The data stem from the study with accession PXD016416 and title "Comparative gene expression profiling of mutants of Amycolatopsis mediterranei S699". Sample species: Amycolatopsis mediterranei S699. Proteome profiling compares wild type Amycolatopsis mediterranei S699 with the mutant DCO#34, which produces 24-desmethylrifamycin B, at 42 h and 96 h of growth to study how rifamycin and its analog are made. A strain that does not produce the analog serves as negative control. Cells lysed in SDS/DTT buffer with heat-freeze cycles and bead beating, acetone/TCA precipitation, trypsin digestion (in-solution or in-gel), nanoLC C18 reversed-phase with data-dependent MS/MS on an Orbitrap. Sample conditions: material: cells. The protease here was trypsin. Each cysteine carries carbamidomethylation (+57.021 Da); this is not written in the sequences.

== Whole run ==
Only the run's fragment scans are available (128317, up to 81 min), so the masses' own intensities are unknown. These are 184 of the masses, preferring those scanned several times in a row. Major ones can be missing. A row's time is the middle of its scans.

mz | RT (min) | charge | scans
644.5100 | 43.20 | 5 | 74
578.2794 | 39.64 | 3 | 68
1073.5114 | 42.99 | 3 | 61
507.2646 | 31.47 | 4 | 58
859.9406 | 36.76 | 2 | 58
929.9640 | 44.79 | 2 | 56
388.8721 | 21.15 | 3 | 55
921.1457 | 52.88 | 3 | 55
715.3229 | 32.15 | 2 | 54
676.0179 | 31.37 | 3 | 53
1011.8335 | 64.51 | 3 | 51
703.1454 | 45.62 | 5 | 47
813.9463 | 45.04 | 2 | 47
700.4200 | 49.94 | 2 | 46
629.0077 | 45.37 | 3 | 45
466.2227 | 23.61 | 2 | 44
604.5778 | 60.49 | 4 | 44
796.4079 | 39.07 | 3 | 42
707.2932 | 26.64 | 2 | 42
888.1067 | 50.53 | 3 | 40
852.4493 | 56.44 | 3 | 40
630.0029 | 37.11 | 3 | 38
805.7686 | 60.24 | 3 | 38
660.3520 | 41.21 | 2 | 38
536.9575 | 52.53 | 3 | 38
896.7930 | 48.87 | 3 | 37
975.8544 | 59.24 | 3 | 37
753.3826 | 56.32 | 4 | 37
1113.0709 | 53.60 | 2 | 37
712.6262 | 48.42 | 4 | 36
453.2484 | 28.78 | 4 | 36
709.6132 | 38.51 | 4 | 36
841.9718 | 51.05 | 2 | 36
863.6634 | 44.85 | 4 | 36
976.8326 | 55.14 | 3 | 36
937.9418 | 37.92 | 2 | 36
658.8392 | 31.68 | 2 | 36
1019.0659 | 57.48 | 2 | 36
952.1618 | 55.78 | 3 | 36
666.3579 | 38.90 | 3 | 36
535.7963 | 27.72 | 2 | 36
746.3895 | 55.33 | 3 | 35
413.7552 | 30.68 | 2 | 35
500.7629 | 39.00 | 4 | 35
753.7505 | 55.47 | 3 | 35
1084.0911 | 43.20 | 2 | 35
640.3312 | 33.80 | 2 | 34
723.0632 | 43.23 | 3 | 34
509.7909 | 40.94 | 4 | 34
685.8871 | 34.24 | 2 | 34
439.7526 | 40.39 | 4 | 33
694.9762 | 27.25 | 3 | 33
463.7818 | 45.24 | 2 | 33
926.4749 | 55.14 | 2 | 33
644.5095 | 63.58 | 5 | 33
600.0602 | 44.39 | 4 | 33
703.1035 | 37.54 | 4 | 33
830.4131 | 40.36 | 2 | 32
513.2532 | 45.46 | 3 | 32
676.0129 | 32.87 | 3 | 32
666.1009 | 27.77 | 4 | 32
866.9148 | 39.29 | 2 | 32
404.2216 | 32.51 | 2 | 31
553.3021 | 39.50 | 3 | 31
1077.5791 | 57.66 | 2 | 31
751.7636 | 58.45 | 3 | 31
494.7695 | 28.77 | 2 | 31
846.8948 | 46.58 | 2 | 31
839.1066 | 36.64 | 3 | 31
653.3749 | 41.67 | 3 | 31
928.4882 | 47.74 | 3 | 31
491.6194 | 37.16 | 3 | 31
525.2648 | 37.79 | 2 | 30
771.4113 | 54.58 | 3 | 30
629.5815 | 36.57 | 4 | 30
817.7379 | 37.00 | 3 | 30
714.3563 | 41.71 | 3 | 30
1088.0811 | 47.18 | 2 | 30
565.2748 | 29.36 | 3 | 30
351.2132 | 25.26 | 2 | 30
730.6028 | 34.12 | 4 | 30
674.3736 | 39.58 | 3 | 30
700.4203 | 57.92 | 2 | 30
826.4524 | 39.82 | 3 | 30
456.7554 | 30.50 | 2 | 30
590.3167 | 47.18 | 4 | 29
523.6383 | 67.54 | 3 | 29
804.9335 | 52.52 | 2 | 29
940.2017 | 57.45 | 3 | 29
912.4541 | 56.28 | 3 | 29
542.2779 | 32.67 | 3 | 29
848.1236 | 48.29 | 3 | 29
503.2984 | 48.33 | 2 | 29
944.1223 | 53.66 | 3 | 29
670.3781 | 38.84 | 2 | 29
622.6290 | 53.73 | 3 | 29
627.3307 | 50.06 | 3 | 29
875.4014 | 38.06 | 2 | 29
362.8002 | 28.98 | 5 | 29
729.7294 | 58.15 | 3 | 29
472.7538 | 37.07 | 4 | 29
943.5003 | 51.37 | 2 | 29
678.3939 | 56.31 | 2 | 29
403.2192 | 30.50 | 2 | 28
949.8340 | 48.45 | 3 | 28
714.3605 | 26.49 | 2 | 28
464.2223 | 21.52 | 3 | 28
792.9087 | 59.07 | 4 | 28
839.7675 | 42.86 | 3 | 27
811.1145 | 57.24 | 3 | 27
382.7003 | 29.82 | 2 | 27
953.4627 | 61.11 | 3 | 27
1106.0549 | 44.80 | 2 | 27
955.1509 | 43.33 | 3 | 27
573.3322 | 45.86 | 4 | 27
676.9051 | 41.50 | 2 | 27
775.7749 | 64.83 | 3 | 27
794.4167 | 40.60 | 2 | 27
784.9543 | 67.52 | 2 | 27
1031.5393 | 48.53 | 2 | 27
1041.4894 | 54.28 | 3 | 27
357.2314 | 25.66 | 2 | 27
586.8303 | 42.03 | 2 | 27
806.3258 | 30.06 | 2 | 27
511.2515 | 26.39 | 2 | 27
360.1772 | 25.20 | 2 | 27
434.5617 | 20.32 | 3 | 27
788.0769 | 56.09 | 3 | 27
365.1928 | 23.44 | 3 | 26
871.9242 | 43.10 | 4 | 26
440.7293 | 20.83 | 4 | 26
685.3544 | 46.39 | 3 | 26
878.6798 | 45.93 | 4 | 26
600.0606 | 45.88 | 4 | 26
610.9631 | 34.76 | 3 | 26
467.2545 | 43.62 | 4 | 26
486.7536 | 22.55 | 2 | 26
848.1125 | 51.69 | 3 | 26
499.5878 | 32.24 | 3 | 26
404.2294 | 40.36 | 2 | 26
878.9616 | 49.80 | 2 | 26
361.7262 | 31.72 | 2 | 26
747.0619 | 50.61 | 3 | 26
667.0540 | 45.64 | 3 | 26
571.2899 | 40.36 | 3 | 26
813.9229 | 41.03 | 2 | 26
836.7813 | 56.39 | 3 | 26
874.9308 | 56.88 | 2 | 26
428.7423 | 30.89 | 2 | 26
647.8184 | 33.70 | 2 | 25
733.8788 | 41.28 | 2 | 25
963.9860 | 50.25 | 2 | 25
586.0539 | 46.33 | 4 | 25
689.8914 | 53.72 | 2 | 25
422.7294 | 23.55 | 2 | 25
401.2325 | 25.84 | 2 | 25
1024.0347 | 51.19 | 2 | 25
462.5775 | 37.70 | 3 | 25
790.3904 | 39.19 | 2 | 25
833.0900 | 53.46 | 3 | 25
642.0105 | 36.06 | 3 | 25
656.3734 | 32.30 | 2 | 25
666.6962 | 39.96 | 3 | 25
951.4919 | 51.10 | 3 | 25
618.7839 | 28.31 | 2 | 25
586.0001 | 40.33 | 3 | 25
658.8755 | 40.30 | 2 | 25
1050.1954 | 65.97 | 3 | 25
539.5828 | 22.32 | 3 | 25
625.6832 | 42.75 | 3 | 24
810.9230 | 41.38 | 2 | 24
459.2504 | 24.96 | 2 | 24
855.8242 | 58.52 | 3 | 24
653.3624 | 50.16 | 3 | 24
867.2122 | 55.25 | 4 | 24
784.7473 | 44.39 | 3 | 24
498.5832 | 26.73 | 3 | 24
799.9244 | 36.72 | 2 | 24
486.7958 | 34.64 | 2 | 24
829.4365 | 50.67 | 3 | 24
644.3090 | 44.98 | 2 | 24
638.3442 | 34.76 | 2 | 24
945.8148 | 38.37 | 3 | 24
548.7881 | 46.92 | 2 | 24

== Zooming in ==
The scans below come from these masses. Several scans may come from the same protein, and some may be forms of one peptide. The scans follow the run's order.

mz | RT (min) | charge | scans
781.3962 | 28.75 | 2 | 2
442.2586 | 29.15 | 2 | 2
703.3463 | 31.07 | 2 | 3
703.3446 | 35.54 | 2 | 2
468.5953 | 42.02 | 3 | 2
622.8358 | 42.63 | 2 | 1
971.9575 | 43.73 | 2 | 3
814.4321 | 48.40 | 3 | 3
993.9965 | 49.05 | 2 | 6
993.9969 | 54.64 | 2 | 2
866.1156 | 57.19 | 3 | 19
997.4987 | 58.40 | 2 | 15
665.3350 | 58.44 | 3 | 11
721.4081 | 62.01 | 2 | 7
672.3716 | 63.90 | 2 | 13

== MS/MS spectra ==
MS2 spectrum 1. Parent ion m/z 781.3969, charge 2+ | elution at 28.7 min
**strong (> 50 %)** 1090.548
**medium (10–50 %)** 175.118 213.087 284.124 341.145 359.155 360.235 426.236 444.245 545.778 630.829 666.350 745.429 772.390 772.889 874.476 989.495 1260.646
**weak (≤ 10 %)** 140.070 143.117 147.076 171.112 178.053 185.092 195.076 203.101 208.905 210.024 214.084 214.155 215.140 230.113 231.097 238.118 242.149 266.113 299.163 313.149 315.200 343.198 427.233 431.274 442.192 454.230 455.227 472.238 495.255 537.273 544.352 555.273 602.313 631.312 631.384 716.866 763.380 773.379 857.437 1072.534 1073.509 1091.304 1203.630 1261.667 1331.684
Explained peaks: 1090.548 -> y10 | 989.495 -> y9 | 341.145 -> b4-H2O | 359.155 -> b4 | 284.124 -> b3-H2O | 874.476 -> y8 | 1260.646 -> y12 | 772.889 -> p-NH3^2+ | 772.390 -> p-H2O^2+ | 175.118 -> y1 | 666.350 -> y13^2+ | 630.829 -> y12^2+ | 213.087 -> b2-H2O | 745.429 -> y7 | 360.235 -> y3 | 545.778 -> y10^2+ | 444.245 -> a5 | 1203.630 -> y11 | 431.274 -> y4 | 1331.684 -> y13 | 1073.509 -> y10-NH3 | 454.230 -> b5-H2O | 203.101 -> a2 | 631.384 -> y6 | 143.117 -> internal GI-CO | 343.198 -> internal TAGI | 555.273 -> b6-H2O | 231.097 -> b2 | 544.352 -> y5 | 1072.534 -> y10-H2O | 602.313 -> y11^2+ | 472.238 -> b5 | 230.113 -> internal TAG | 242.149 -> internal AGI | 495.255 -> y9^2+ | 857.437 -> y8-NH3 | 716.866 -> y14^2+ | 537.273 -> y10-NH3^2+ | 171.112 -> internal GI | 215.140 -> internal IT
Candidate sequences:
1. ETAGITDENSLAGKR (99%)
Protein: ABC transporter substrate-binding protein (RAM_46490, A0A9R0P7F7)

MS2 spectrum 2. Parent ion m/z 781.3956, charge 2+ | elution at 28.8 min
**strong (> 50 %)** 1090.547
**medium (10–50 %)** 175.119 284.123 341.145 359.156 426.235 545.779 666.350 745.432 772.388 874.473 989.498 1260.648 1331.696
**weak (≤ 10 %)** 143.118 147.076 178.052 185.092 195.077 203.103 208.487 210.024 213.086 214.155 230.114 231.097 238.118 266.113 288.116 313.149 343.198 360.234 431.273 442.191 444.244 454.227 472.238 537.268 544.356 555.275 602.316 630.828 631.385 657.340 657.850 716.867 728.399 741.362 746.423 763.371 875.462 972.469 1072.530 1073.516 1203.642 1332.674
Same precursor as scan 1 and at about the same time. Recurring here: that scan's y10^2+, y11, y11^2+, y12, y12^2+, y13, y13^2+ and y14^2+.
Explained peaks: 1090.547 -> y10 | 989.498 -> y9 | 666.350 -> y13^2+ | 874.473 -> y8 | 772.388 -> p-H2O^2+ | 359.156 -> b4 | 341.145 -> b4-H2O | 1260.648 -> y12 | 545.779 -> y10^2+ | 175.119 -> y1 | 284.123 -> b3-H2O | 745.432 -> y7 | 1331.696 -> y13 | 213.086 -> b2-H2O | 444.244 -> a5 | 360.234 -> y3 | 1203.642 -> y11 | 431.273 -> y4 | 630.828 -> y12^2+ | 454.227 -> b5-H2O | 631.385 -> y6 | 231.097 -> b2 | 716.867 -> y14^2+ | 1073.516 -> y10-NH3 | 343.198 -> internal TAGI | 472.238 -> b5 | 602.316 -> y11^2+ | 544.356 -> y5 | 203.103 -> a2 | 1072.530 -> y10-H2O | 555.275 -> b6-H2O | 657.340 -> y13-H2O^2+ | 972.469 -> y9-NH3 | 728.399 -> y7-NH3 | 230.114 -> internal TAG | 537.268 -> y10-NH3^2+
Candidate sequences:
1. ETAGITDENSLAGKR (99%)
Protein: ABC transporter substrate-binding protein (RAM_46490, A0A9R0P7F7)

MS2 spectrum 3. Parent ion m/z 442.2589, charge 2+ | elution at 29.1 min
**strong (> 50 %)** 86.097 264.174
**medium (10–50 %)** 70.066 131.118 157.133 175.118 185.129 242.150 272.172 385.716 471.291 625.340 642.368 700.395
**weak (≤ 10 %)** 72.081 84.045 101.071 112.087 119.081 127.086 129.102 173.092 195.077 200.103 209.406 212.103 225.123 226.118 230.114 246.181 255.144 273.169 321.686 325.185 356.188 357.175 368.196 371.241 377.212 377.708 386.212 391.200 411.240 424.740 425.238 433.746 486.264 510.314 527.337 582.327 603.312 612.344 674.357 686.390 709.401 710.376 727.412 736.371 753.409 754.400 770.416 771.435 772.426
Explained peaks: 86.097 -> Imm-L/I | 264.174 -> y4^2+ | 625.340 -> y5-NH3 | 272.172 -> y2 | 385.716 -> y6^2+ | 70.066 -> Imm-P | 642.368 -> y5 | 242.150 -> b2 | 175.118 -> y1 | 510.314 -> y4-NH3 | 72.081 -> Imm-V | 357.175 -> b3 | 321.686 -> y5^2+ | 112.087 -> Imm-R-NH3 | 527.337 -> y4 | 225.123 -> b2-NH3 | 612.344 -> b5 | 433.746 -> p-NH3^2+ | 255.144 -> y2-NH3 | 770.416 -> y6 | 101.071 -> Imm-Q | 84.045 -> Imm-Q-NH3 | 411.240 -> y3-NH3 | 709.401 -> b6
Candidate sequences:
1. LQDVRPR (99%)
Protein: YCII-related domain-containing protein (RAM_46770, A0A9R0UEB4)

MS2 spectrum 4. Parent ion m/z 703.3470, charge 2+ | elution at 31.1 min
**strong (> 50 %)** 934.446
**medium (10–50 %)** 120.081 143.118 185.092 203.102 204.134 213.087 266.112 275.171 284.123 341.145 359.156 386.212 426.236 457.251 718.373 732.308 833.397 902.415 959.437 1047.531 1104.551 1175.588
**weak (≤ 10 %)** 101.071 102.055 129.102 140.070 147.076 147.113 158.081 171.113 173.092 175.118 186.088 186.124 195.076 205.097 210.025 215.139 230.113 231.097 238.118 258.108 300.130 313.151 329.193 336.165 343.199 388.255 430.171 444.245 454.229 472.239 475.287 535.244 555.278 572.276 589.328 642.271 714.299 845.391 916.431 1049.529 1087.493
Compared with scan 2, the neutral mass is about 156.10 Da lighter. Recurring here: that scan's b2, b4 and b5. Moved by the same mass: that scan's y3 to 204.134 (y2 here), y4 to 275.171 (y3 here), y5 to 388.255 (y4 here), y6 to 475.287 (y5 here), y7 to 589.328 (y6 here).
Explained peaks: 934.446 -> y9 | 341.145 -> b4-H2O | 833.397 -> y8 | 213.087 -> b2-H2O | 275.171 -> y3 | 1104.551 -> y11 | 284.123 -> b3-H2O | 204.134 -> y2 | 359.156 -> b4 | 1175.588 -> y12 | 718.373 -> y7 | 143.118 -> internal GI-CO | 203.102 -> a2 | 1047.531 -> y10 | 231.097 -> b2 | 589.328 -> y6 | 444.245 -> a5 | 129.102 -> y1-H2O | 475.287 -> y5 | 388.255 -> y4 | 230.113 -> internal TAG | 454.229 -> b5-H2O | 555.278 -> b6-H2O | 916.431 -> y9-H2O | 102.055 -> a1 | 215.139 -> internal IT | 147.113 -> y1 | 343.199 -> internal TAGI | 472.239 -> b5 | 171.113 -> internal GI | 173.092 -> internal TA | 186.124 -> y2-H2O
Candidate sequences:
1. ETAGITDENSLAGK (99%)
Protein: ABC transporter substrate-binding protein (RAM_46490, A0A9R0P7F7)

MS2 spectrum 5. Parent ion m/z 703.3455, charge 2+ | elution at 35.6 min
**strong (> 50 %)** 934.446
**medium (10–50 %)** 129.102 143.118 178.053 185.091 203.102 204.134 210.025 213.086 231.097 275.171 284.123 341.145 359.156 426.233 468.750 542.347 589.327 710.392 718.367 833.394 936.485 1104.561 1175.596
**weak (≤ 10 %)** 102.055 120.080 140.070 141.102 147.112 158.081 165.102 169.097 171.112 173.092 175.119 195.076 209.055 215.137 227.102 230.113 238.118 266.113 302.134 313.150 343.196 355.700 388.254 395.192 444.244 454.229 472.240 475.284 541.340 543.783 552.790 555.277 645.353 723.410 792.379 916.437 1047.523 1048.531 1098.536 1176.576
The same precursor as scan 4, but 4 min later. Shared peaks include scan 4's y5, y6, y7, y8, y9, y10, y11 and y12.
Explained peaks: 934.446 -> y9 | 1104.561 -> y11 | 341.145 -> b4-H2O | 833.394 -> y8 | 213.086 -> b2-H2O | 204.134 -> y2 | 284.123 -> b3-H2O | 275.171 -> y3 | 129.102 -> y1-H2O | 359.156 -> b4 | 1175.596 -> y12 | 718.367 -> y7 | 143.118 -> internal GI-CO | 231.097 -> b2 | 203.102 -> a2 | 589.327 -> y6 | 454.229 -> b5-H2O | 388.254 -> y4 | 475.284 -> y5 | 147.112 -> y1 | 444.244 -> a5 | 1048.531 -> y10 M+1 | 1047.523 -> y10 | 302.134 -> b3 | 916.437 -> y9-H2O | 343.196 -> internal TAGI | 102.055 -> a1 | 472.240 -> b5 | 171.112 -> internal GI | 230.113 -> internal TAG | 543.783 -> y11-H2O^2+ | 173.092 -> internal TA | 555.277 -> b6-H2O | 215.137 -> internal IT
Candidate sequences:
1. ETAGITDENSLAGK (99%)
Protein: ABC transporter substrate-binding protein (RAM_46490, A0A9R0P7F7)

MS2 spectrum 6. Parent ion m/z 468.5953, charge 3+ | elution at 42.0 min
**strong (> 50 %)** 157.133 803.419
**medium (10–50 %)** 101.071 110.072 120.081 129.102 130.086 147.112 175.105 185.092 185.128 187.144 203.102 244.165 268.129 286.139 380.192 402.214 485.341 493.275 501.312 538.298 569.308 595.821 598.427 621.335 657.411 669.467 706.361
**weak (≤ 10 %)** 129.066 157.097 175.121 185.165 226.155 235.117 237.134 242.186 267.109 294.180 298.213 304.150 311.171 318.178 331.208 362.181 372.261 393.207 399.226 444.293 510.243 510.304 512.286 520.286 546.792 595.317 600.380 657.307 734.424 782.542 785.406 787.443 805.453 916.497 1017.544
Explained peaks: 157.133 -> a2 | 803.419 -> y7 | 129.102 -> y1-H2O | 286.139 -> internal TTT-H2O | 185.128 -> b2 | 569.308 -> y5 | 120.081 -> Imm-F | 130.086 -> y1-NH3 | 402.214 -> y7^2+ | 147.112 -> y1 | 110.072 -> Imm-H | 706.361 -> y6 | 520.286 -> b10^2+ | 1017.544 -> y9 | 916.497 -> y8 | 510.243 -> internal PHGFA | 304.150 -> internal TTT | 294.180 -> y2 | 546.792 -> b11-H2O^2+ | 512.286 -> y4
Candidate sequences:
1. AITTTIPHGFAFK (99%)
Protein: ABC transporter substrate-binding protein (RAM_46490, A0A9R0P7F7)
Apparently also in the isolation window: HEILQLALLKPK (3+, m/z 468.30): 244.165 -> y2 | 267.109 -> b2 | 372.261 -> y3 | 380.192 -> b3 | 485.341 -> y4 | 493.275 -> b4 | 598.427 -> y5 | 621.335 -> b5 | 669.467 -> y6 | 805.453 -> b7

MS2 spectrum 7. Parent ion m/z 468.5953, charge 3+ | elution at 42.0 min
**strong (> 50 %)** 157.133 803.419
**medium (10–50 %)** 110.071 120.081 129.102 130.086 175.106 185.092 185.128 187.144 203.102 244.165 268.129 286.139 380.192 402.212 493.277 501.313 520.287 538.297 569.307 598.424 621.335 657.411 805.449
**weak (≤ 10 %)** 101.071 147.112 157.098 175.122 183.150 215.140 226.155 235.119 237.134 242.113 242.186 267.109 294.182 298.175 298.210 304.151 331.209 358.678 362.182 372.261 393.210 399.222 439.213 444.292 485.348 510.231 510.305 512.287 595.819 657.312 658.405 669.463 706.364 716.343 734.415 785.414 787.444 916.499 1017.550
The same precursor as scan 6 and at about the same time. The peaks in common include scan 6's y2, y4, y5, y6, y7, y7^2+, y8 and y9.
Explained peaks: 157.133 -> a2 | 803.419 -> y7 | 286.139 -> internal TTT-H2O | 129.102 -> y1-H2O | 185.128 -> b2 | 569.307 -> y5 | 130.086 -> y1-NH3 | 120.081 -> Imm-F | 402.212 -> y7^2+ | 110.071 -> Imm-H | 520.287 -> b10^2+ | 706.364 -> y6 | 147.112 -> y1 | 1017.550 -> y9 | 304.151 -> internal TTT | 916.499 -> y8 | 657.312 -> internal PHGFAF | 294.182 -> y2 | 512.287 -> y4
Candidate sequences:
1. AITTTIPHGFAFK (99%)
Protein: ABC transporter substrate-binding protein (RAM_46490, A0A9R0P7F7)
Apparently also in the isolation window: HEILQLALLKPK (3+, m/z 468.30): 244.165 -> y2 | 267.109 -> b2 | 372.261 -> y3 | 380.192 -> b3 | 493.277 -> b4 | 598.424 -> y5 | 621.335 -> b5 | 669.463 -> y6 | 734.415 -> b6

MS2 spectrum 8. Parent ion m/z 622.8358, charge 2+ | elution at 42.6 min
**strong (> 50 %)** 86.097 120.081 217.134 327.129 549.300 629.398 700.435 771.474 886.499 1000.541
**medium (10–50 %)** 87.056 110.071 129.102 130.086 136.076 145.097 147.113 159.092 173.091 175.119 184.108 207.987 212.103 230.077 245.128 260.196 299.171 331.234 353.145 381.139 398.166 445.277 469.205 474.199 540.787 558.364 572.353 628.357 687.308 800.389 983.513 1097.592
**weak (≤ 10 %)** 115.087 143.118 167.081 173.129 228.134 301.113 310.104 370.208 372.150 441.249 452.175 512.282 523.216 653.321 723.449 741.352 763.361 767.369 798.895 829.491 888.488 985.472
Explained peaks: 549.300 -> y11^2+ | 1000.541 -> y10 | 120.081 -> Imm-F | 86.097 -> Imm-L/I | 700.435 -> y7 | 886.499 -> y9 | 327.129 -> internal PND | 217.134 -> a2 | 629.398 -> y6 | 771.474 -> y8 | 147.113 -> y1 | 212.103 -> internal PN | 129.102 -> y1-H2O | 245.128 -> b2 | 445.277 -> y4 | 558.364 -> y5 | 130.086 -> y1-NH3 | 260.196 -> y2 | 398.166 -> internal PNDA | 87.056 -> Imm-N | 331.234 -> y3 | 474.199 -> b4 | 983.513 -> y10-NH3 | 687.308 -> b7 | 469.205 -> internal PNDAA | 1097.592 -> y11 | 299.171 -> internal ALN | 230.077 -> internal ND | 540.787 -> y11-NH3^2+ | 184.108 -> internal PN-CO | 800.389 -> b8 | 228.134 -> internal LN | 301.113 -> internal NDA | 370.208 -> internal AALN | 985.472 -> b10 | 372.150 -> internal NDAA
Candidate sequences:
1. FPNDAAALNALK (99%)
Protein: ABC transporter substrate-binding protein (RAM_46490, A0A9R0P7F7)

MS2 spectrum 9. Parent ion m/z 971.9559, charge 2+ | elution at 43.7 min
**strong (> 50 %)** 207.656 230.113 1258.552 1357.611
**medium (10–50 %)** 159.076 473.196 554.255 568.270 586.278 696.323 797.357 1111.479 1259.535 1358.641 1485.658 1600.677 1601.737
Explained peaks: 1258.552 -> y11 | 230.113 -> b3 | 1357.611 -> y12 | 1600.677 -> y15 | 1111.479 -> y10 | 159.076 -> b2 | 797.357 -> y7 | 586.278 -> b7 | 696.323 -> y6 | 1485.658 -> y14 | 568.270 -> b7-H2O
Candidate sequences:
1. TGAIDGAVFDQATAEDYAK (90%)
Protein: ABC transporter substrate-binding protein (RAM_46490, A0A9R0P7F7)

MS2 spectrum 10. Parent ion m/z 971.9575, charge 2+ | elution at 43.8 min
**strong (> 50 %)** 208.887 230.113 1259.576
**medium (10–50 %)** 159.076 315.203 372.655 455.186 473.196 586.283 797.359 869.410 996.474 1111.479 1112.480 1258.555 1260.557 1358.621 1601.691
Same precursor as scan 9 and at about the same time. Shared peaks include that scan's b2, b3, b7, y7, y10 and y11.
Explained peaks: 230.113 -> b3 | 159.076 -> b2 | 1258.555 -> y11 | 996.474 -> y9 | 797.359 -> y7 | 1111.479 -> y10 | 586.283 -> b7
Candidate sequences:
1. TGAIDGAVFDQATAEDYAK (90%)
Protein: ABC transporter substrate-binding protein (RAM_46490, A0A9R0P7F7)

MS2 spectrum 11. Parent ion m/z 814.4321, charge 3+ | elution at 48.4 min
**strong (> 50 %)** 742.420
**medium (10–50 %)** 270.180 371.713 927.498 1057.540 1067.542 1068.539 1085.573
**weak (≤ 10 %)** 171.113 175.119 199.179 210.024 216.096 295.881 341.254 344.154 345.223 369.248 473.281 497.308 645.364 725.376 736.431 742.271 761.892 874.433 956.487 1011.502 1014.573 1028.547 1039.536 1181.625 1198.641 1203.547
Explained peaks: 742.420 -> y7 | 1085.573 -> y11 | 927.498 -> y9 | 371.713 -> y7^2+ | 270.180 -> b3 | 1067.542 -> y11-H2O | 1068.539 -> y11-NH3 | 1057.540 -> b11 | 1198.641 -> y12 | 175.119 -> y1 | 1039.536 -> b11-H2O | 645.364 -> y6 | 345.223 -> y3 | 171.113 -> b2 | 344.154 -> internal GTNA | 1181.625 -> y12-NH3 | 1028.547 -> y10 | 341.254 -> a4 | 956.487 -> b10 | 497.308 -> b5 | 736.431 -> b8-H2O | 369.248 -> b4 | 216.096 -> internal TN | 473.281 -> y4
Candidate sequences:
1. IGVVQGTVSDTWLGTNAPTAQAVR (99%)
Protein: ABC transporter substrate-binding protein (RAM_46490, A0A9R0P7F7)

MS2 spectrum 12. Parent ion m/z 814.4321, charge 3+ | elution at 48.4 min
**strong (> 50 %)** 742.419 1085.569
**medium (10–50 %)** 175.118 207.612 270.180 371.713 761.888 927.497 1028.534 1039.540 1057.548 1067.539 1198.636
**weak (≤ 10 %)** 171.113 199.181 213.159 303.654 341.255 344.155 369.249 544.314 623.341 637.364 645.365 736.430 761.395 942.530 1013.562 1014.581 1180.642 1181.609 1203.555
Same precursor as scan 11 and at about the same time. Shared peaks include that scan's y1, y6, y7, y7^2+, y9, y10, y11 and y12.
Explained peaks: 742.419 -> y7 | 1085.569 -> y11 | 270.180 -> b3 | 927.497 -> y9 | 371.713 -> y7^2+ | 175.118 -> y1 | 1028.534 -> y10 | 1198.636 -> y12 | 1039.540 -> b11-H2O | 1057.548 -> b11 | 544.314 -> y5 | 369.249 -> b4 | 645.365 -> y6 | 1180.642 -> y12-H2O | 341.255 -> a4 | 1181.609 -> y12-NH3 | 736.430 -> b8-H2O | 344.155 -> internal GTNA | 637.364 -> b7-H2O | 171.113 -> b2
Candidate sequences:
1. IGVVQGTVSDTWLGTNAPTAQAVR (99%)
Protein: ABC transporter substrate-binding protein (RAM_46490, A0A9R0P7F7)

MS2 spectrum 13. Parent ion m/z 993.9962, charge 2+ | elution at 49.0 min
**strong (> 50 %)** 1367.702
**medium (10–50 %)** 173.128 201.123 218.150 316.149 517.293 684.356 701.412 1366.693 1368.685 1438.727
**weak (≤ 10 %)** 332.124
Explained peaks: 1366.693 -> y12 | 316.149 -> b3 | 173.128 -> a2 | 201.123 -> b2 | 701.412 -> y7 | 517.293 -> y5 | 218.150 -> y2
Candidate sequences:
1. TVDFSAPYNYQALGIEAK (90%)
Protein: ABC transporter substrate-binding protein (RAM_46490, A0A9R0P7F7)

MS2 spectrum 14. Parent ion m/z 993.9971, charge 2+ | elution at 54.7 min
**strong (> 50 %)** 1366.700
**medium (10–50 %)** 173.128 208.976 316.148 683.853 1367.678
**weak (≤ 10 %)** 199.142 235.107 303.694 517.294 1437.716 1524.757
The same precursor as scan 13, but 6 min later. Recurring here: scan 13's b3, y5 and y12.
Explained peaks: 1366.700 -> y12 | 316.148 -> b3 | 683.853 -> y12^2+ | 173.128 -> a2 | 517.294 -> y5 | 1437.716 -> y13 | 1524.757 -> y14 | 235.107 -> internal FS
Candidate sequences:
1. TVDFSAPYNYQALGIEAK (90%)
Protein: ABC transporter substrate-binding protein (RAM_46490, A0A9R0P7F7)

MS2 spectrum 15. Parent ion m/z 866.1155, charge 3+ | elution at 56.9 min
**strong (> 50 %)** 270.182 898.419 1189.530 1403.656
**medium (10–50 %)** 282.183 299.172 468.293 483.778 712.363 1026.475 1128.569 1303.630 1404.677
Explained peaks: 898.419 -> y8 | 1189.530 -> y10 | 1403.656 -> y12 | 270.182 -> b3 | 1026.475 -> y9 | 712.363 -> y6 | 1128.569 -> y22^2+ | 468.293 -> y4 | 299.172 -> y5^2+ | 282.183 -> internal PLA
Candidate sequences:
1. VAVAGPLADGTAGITLYQADDEAHLK (90%)
Protein: YCII-related domain-containing protein (RAM_46770, A0A9R0UEB4)

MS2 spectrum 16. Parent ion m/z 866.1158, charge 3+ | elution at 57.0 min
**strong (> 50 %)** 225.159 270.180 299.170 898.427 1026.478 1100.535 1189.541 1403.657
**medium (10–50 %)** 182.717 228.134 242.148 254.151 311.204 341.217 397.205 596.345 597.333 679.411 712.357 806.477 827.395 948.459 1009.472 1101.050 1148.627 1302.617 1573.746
Same precursor as scan 15 and at about the same time. Shared peaks include that scan's b3, y5^2+, y6, y8, y9 and y10.
Explained peaks: 270.180 -> b3 | 1189.541 -> y10 | 898.427 -> y8 | 1026.478 -> y9 | 299.170 -> y5^2+ | 1302.617 -> y11 | 712.357 -> y6 | 341.217 -> b4 | 597.333 -> y5 | 242.148 -> internal AVA | 397.205 -> internal PLAD | 679.411 -> b8 | 228.134 -> internal VAG
Candidate sequences:
1. VAVAGPLADGTAGITLYQADDEAHLK (90%)
Protein: YCII-related domain-containing protein (RAM_46770, A0A9R0UEB4)

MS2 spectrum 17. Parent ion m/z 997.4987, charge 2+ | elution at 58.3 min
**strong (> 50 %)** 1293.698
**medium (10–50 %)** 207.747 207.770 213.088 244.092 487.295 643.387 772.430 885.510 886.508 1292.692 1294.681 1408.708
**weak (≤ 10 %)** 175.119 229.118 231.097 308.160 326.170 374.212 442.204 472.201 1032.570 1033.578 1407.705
Explained peaks: 1292.692 -> y11 | 643.387 -> y6 | 487.295 -> y4 | 772.430 -> y7 | 213.088 -> b2-H2O | 885.510 -> y8 | 1408.708 -> y12 M+1 | 244.092 -> internal DQ | 1033.578 -> y9 M+1 | 1032.570 -> y9 | 175.119 -> y1 | 326.170 -> b3-H2O | 231.097 -> b2 | 1407.705 -> y12 | 374.212 -> y3 | 229.118 -> internal LD | 472.201 -> internal LDQD
Candidate sequences:
1. ETLDQDPYFLEGVIAQR (99%)
Protein: YCII-related domain-containing protein (RAM_46770, A0A9R0UEB4)

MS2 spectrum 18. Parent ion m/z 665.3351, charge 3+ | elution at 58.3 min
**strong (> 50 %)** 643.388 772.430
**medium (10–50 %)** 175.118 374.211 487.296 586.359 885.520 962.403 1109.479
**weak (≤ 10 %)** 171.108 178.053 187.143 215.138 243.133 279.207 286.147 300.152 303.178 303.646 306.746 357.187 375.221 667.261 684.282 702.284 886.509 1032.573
The same neutral mass as scan 17, at another charge and at about the same time. The peaks in common include scan 17's y1, y3, y4, y6, y7, y8 and y9.
Explained peaks: 643.388 -> y6 | 772.430 -> y7 | 487.296 -> y4 | 374.211 -> y3 | 885.520 -> y8 | 962.403 -> b8 | 175.118 -> y1 | 1109.479 -> b9 | 586.359 -> y5 | 702.284 -> b6 | 684.282 -> b6-H2O | 215.138 -> internal TL | 303.178 -> y2 | 1032.573 -> y9 | 243.133 -> internal LE | 357.187 -> y3-NH3 | 187.143 -> internal TL-CO | 300.152 -> internal LEG | 286.147 -> y2-NH3
Candidate sequences:
1. ETLDQDPYFLEGVIAQR (99%)
Protein: YCII-related domain-containing protein (RAM_46770, A0A9R0UEB4)

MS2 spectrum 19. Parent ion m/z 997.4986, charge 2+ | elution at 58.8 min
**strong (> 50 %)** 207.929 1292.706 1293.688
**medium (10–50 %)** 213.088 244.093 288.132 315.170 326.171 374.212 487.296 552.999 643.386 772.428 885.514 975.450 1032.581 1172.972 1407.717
Same precursor as scan 17 and at about the same time. Shared peaks include that scan's y3, y4, y6, y7, y8, y9, y11 and y12.
Explained peaks: 1292.706 -> y11 | 643.386 -> y6 | 374.212 -> y3 | 772.428 -> y7 | 487.296 -> y4 | 885.514 -> y8 | 326.171 -> b3-H2O | 1032.581 -> y9 | 1407.717 -> y12 | 244.093 -> internal DQ | 213.088 -> b2-H2O
Candidate sequences:
1. ETLDQDPYFLEGVIAQR (99%)
Protein: YCII-related domain-containing protein (RAM_46770, A0A9R0UEB4)

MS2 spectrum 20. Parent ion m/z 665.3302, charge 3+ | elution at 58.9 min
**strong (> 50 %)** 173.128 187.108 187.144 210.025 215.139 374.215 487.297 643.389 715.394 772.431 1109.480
The same neutral mass as scan 19, in a different charge state and at about the same time. Shared peaks include that scan's y3, y4, y6 and y7.
Explained peaks: 772.431 -> y7 | 643.389 -> y6 | 215.139 -> internal TL | 487.297 -> y4 | 187.144 -> internal TL-CO | 1109.480 -> b9 | 374.215 -> y3
Candidate sequences:
1. ETLDQDPYFLEGVIAQR (90%)
Protein: YCII-related domain-containing protein (RAM_46770, A0A9R0UEB4)

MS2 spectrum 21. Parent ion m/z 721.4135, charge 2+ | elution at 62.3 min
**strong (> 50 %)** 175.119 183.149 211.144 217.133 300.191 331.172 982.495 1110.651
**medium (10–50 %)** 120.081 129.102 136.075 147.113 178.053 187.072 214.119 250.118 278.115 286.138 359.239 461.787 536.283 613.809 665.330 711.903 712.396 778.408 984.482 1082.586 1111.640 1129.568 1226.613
Explained peaks: nothing assigned
Candidate sequences: unknown
Several fragments fit a peptide of similar m/z: VNPFGFIETPYR (2+, m/z 720.37): 175.119 -> y1 | 214.119 -> b2 | 536.283 -> y4 | 665.330 -> y5 | 778.408 -> y6 | 982.495 -> y8 | 1129.568 -> y9 | 1226.613 -> y10

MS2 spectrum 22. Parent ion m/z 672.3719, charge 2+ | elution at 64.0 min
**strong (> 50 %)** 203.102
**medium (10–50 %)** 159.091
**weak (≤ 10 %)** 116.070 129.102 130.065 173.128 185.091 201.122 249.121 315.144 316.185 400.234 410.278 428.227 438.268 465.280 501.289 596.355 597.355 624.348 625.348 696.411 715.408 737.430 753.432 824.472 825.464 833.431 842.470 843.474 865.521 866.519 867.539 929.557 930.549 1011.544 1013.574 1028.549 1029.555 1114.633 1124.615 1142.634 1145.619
Explained peaks: 203.102 -> y2 | 159.091 -> Imm-W | 825.464 -> b8-NH3 | 624.348 -> internal PVIGAW | 753.432 -> b7-H2O | 428.227 -> internal IGAW | 842.470 -> b8 | 1011.544 -> b9-NH3 | 316.185 -> y3 | 438.268 -> internal PVIGA | 315.144 -> internal GAW | 1124.615 -> b10-NH3 | 185.091 -> y2-H2O | 1028.549 -> b9 | 824.472 -> b8-H2O | 249.121 -> a2 | 696.411 -> b6-H2O
Candidate sequences:
1. EFKPVIGAWLPS (90%)
Protein: YCII-related domain-containing protein (RAM_46770, A0A9R0UEB4)

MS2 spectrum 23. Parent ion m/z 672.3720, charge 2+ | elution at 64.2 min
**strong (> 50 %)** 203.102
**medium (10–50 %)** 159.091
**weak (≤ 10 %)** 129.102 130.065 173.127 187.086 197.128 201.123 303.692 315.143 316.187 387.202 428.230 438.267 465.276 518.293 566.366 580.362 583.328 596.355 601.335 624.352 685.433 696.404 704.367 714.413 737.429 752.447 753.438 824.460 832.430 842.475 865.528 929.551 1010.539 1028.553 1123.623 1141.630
The same precursor as scan 22 and at about the same time. Recurring here: scan 22's b8, b9, y2 and y3.
Explained peaks: 203.102 -> y2 | 159.091 -> Imm-W | 624.352 -> internal PVIGAW | 1028.553 -> b9 | 842.475 -> b8 | 824.460 -> b8-H2O | 1141.630 -> b10 | 316.187 -> y3 | 428.230 -> internal IGAW | 1010.539 -> b9-H2O | 315.143 -> internal GAW | 753.438 -> b7-H2O | 1123.623 -> b10-H2O | 714.413 -> b6 | 601.335 -> b5 | 197.128 -> internal PV | 438.267 -> internal PVIGA | 696.404 -> b6-H2O | 583.328 -> b5-H2O | 387.202 -> b3-H2O
Candidate sequences:
1. EFKPVIGAWLPS (90%)
Protein: YCII-related domain-containing protein (RAM_46770, A0A9R0UEB4)

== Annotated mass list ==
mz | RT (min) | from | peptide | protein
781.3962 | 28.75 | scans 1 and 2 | ETAGITDENSLAGKR | ABC transporter substrate-binding protein (A0A9R0P7F7)
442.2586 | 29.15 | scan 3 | LQDVRPR | YCII-related domain-containing protein (A0A9R0UEB4)
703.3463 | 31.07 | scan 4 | ETAGITDENSLAGK | ABC transporter substrate-binding protein (A0A9R0P7F7)
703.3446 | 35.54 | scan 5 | ETAGITDENSLAGK | ABC transporter substrate-binding protein (A0A9R0P7F7)
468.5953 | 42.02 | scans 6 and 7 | AITTTIPHGFAFK | ABC transporter substrate-binding protein (A0A9R0P7F7)
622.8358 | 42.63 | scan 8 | FPNDAAALNALK | ABC transporter substrate-binding protein (A0A9R0P7F7)
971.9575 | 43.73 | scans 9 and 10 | TGAIDGAVFDQATAEDYAK | ABC transporter substrate-binding protein (A0A9R0P7F7)
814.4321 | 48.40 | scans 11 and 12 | IGVVQGTVSDTWLGTNAPTAQAVR | ABC transporter substrate-binding protein (A0A9R0P7F7)
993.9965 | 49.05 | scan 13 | TVDFSAPYNYQALGIEAK | ABC transporter substrate-binding protein (A0A9R0P7F7)
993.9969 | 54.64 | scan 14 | TVDFSAPYNYQALGIEAK | ABC transporter substrate-binding protein (A0A9R0P7F7)
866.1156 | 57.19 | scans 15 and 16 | VAVAGPLADGTAGITLYQADDEAHLK | YCII-related domain-containing protein (A0A9R0UEB4)
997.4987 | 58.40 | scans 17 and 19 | ETLDQDPYFLEGVIAQR | YCII-related domain-containing protein (A0A9R0UEB4)
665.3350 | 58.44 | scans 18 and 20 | ETLDQDPYFLEGVIAQR | YCII-related domain-containing protein (A0A9R0UEB4)
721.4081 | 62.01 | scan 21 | unlabelled | -
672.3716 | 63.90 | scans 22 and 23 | EFKPVIGAWLPS | YCII-related domain-containing protein (A0A9R0UEB4)

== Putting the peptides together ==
- Scans 1, 2, 4, 5, 6, 7, 8, 9, 10, 11, 12, 13 and 14: 7 peptides of ABC transporter substrate-binding protein (RAM_46490, A0A9R0P7F7). These scans cover residues 104-191 and 203-215 of its 259 residues.
- Scans 3, 15, 16, 17, 18, 19, 20, 22 and 23: 4 peptides of YCII-related domain-containing protein (RAM_46770, A0A9R0UEB4). These scans cover residues 15-21, 35-77 and 81-92 of its 92 residues.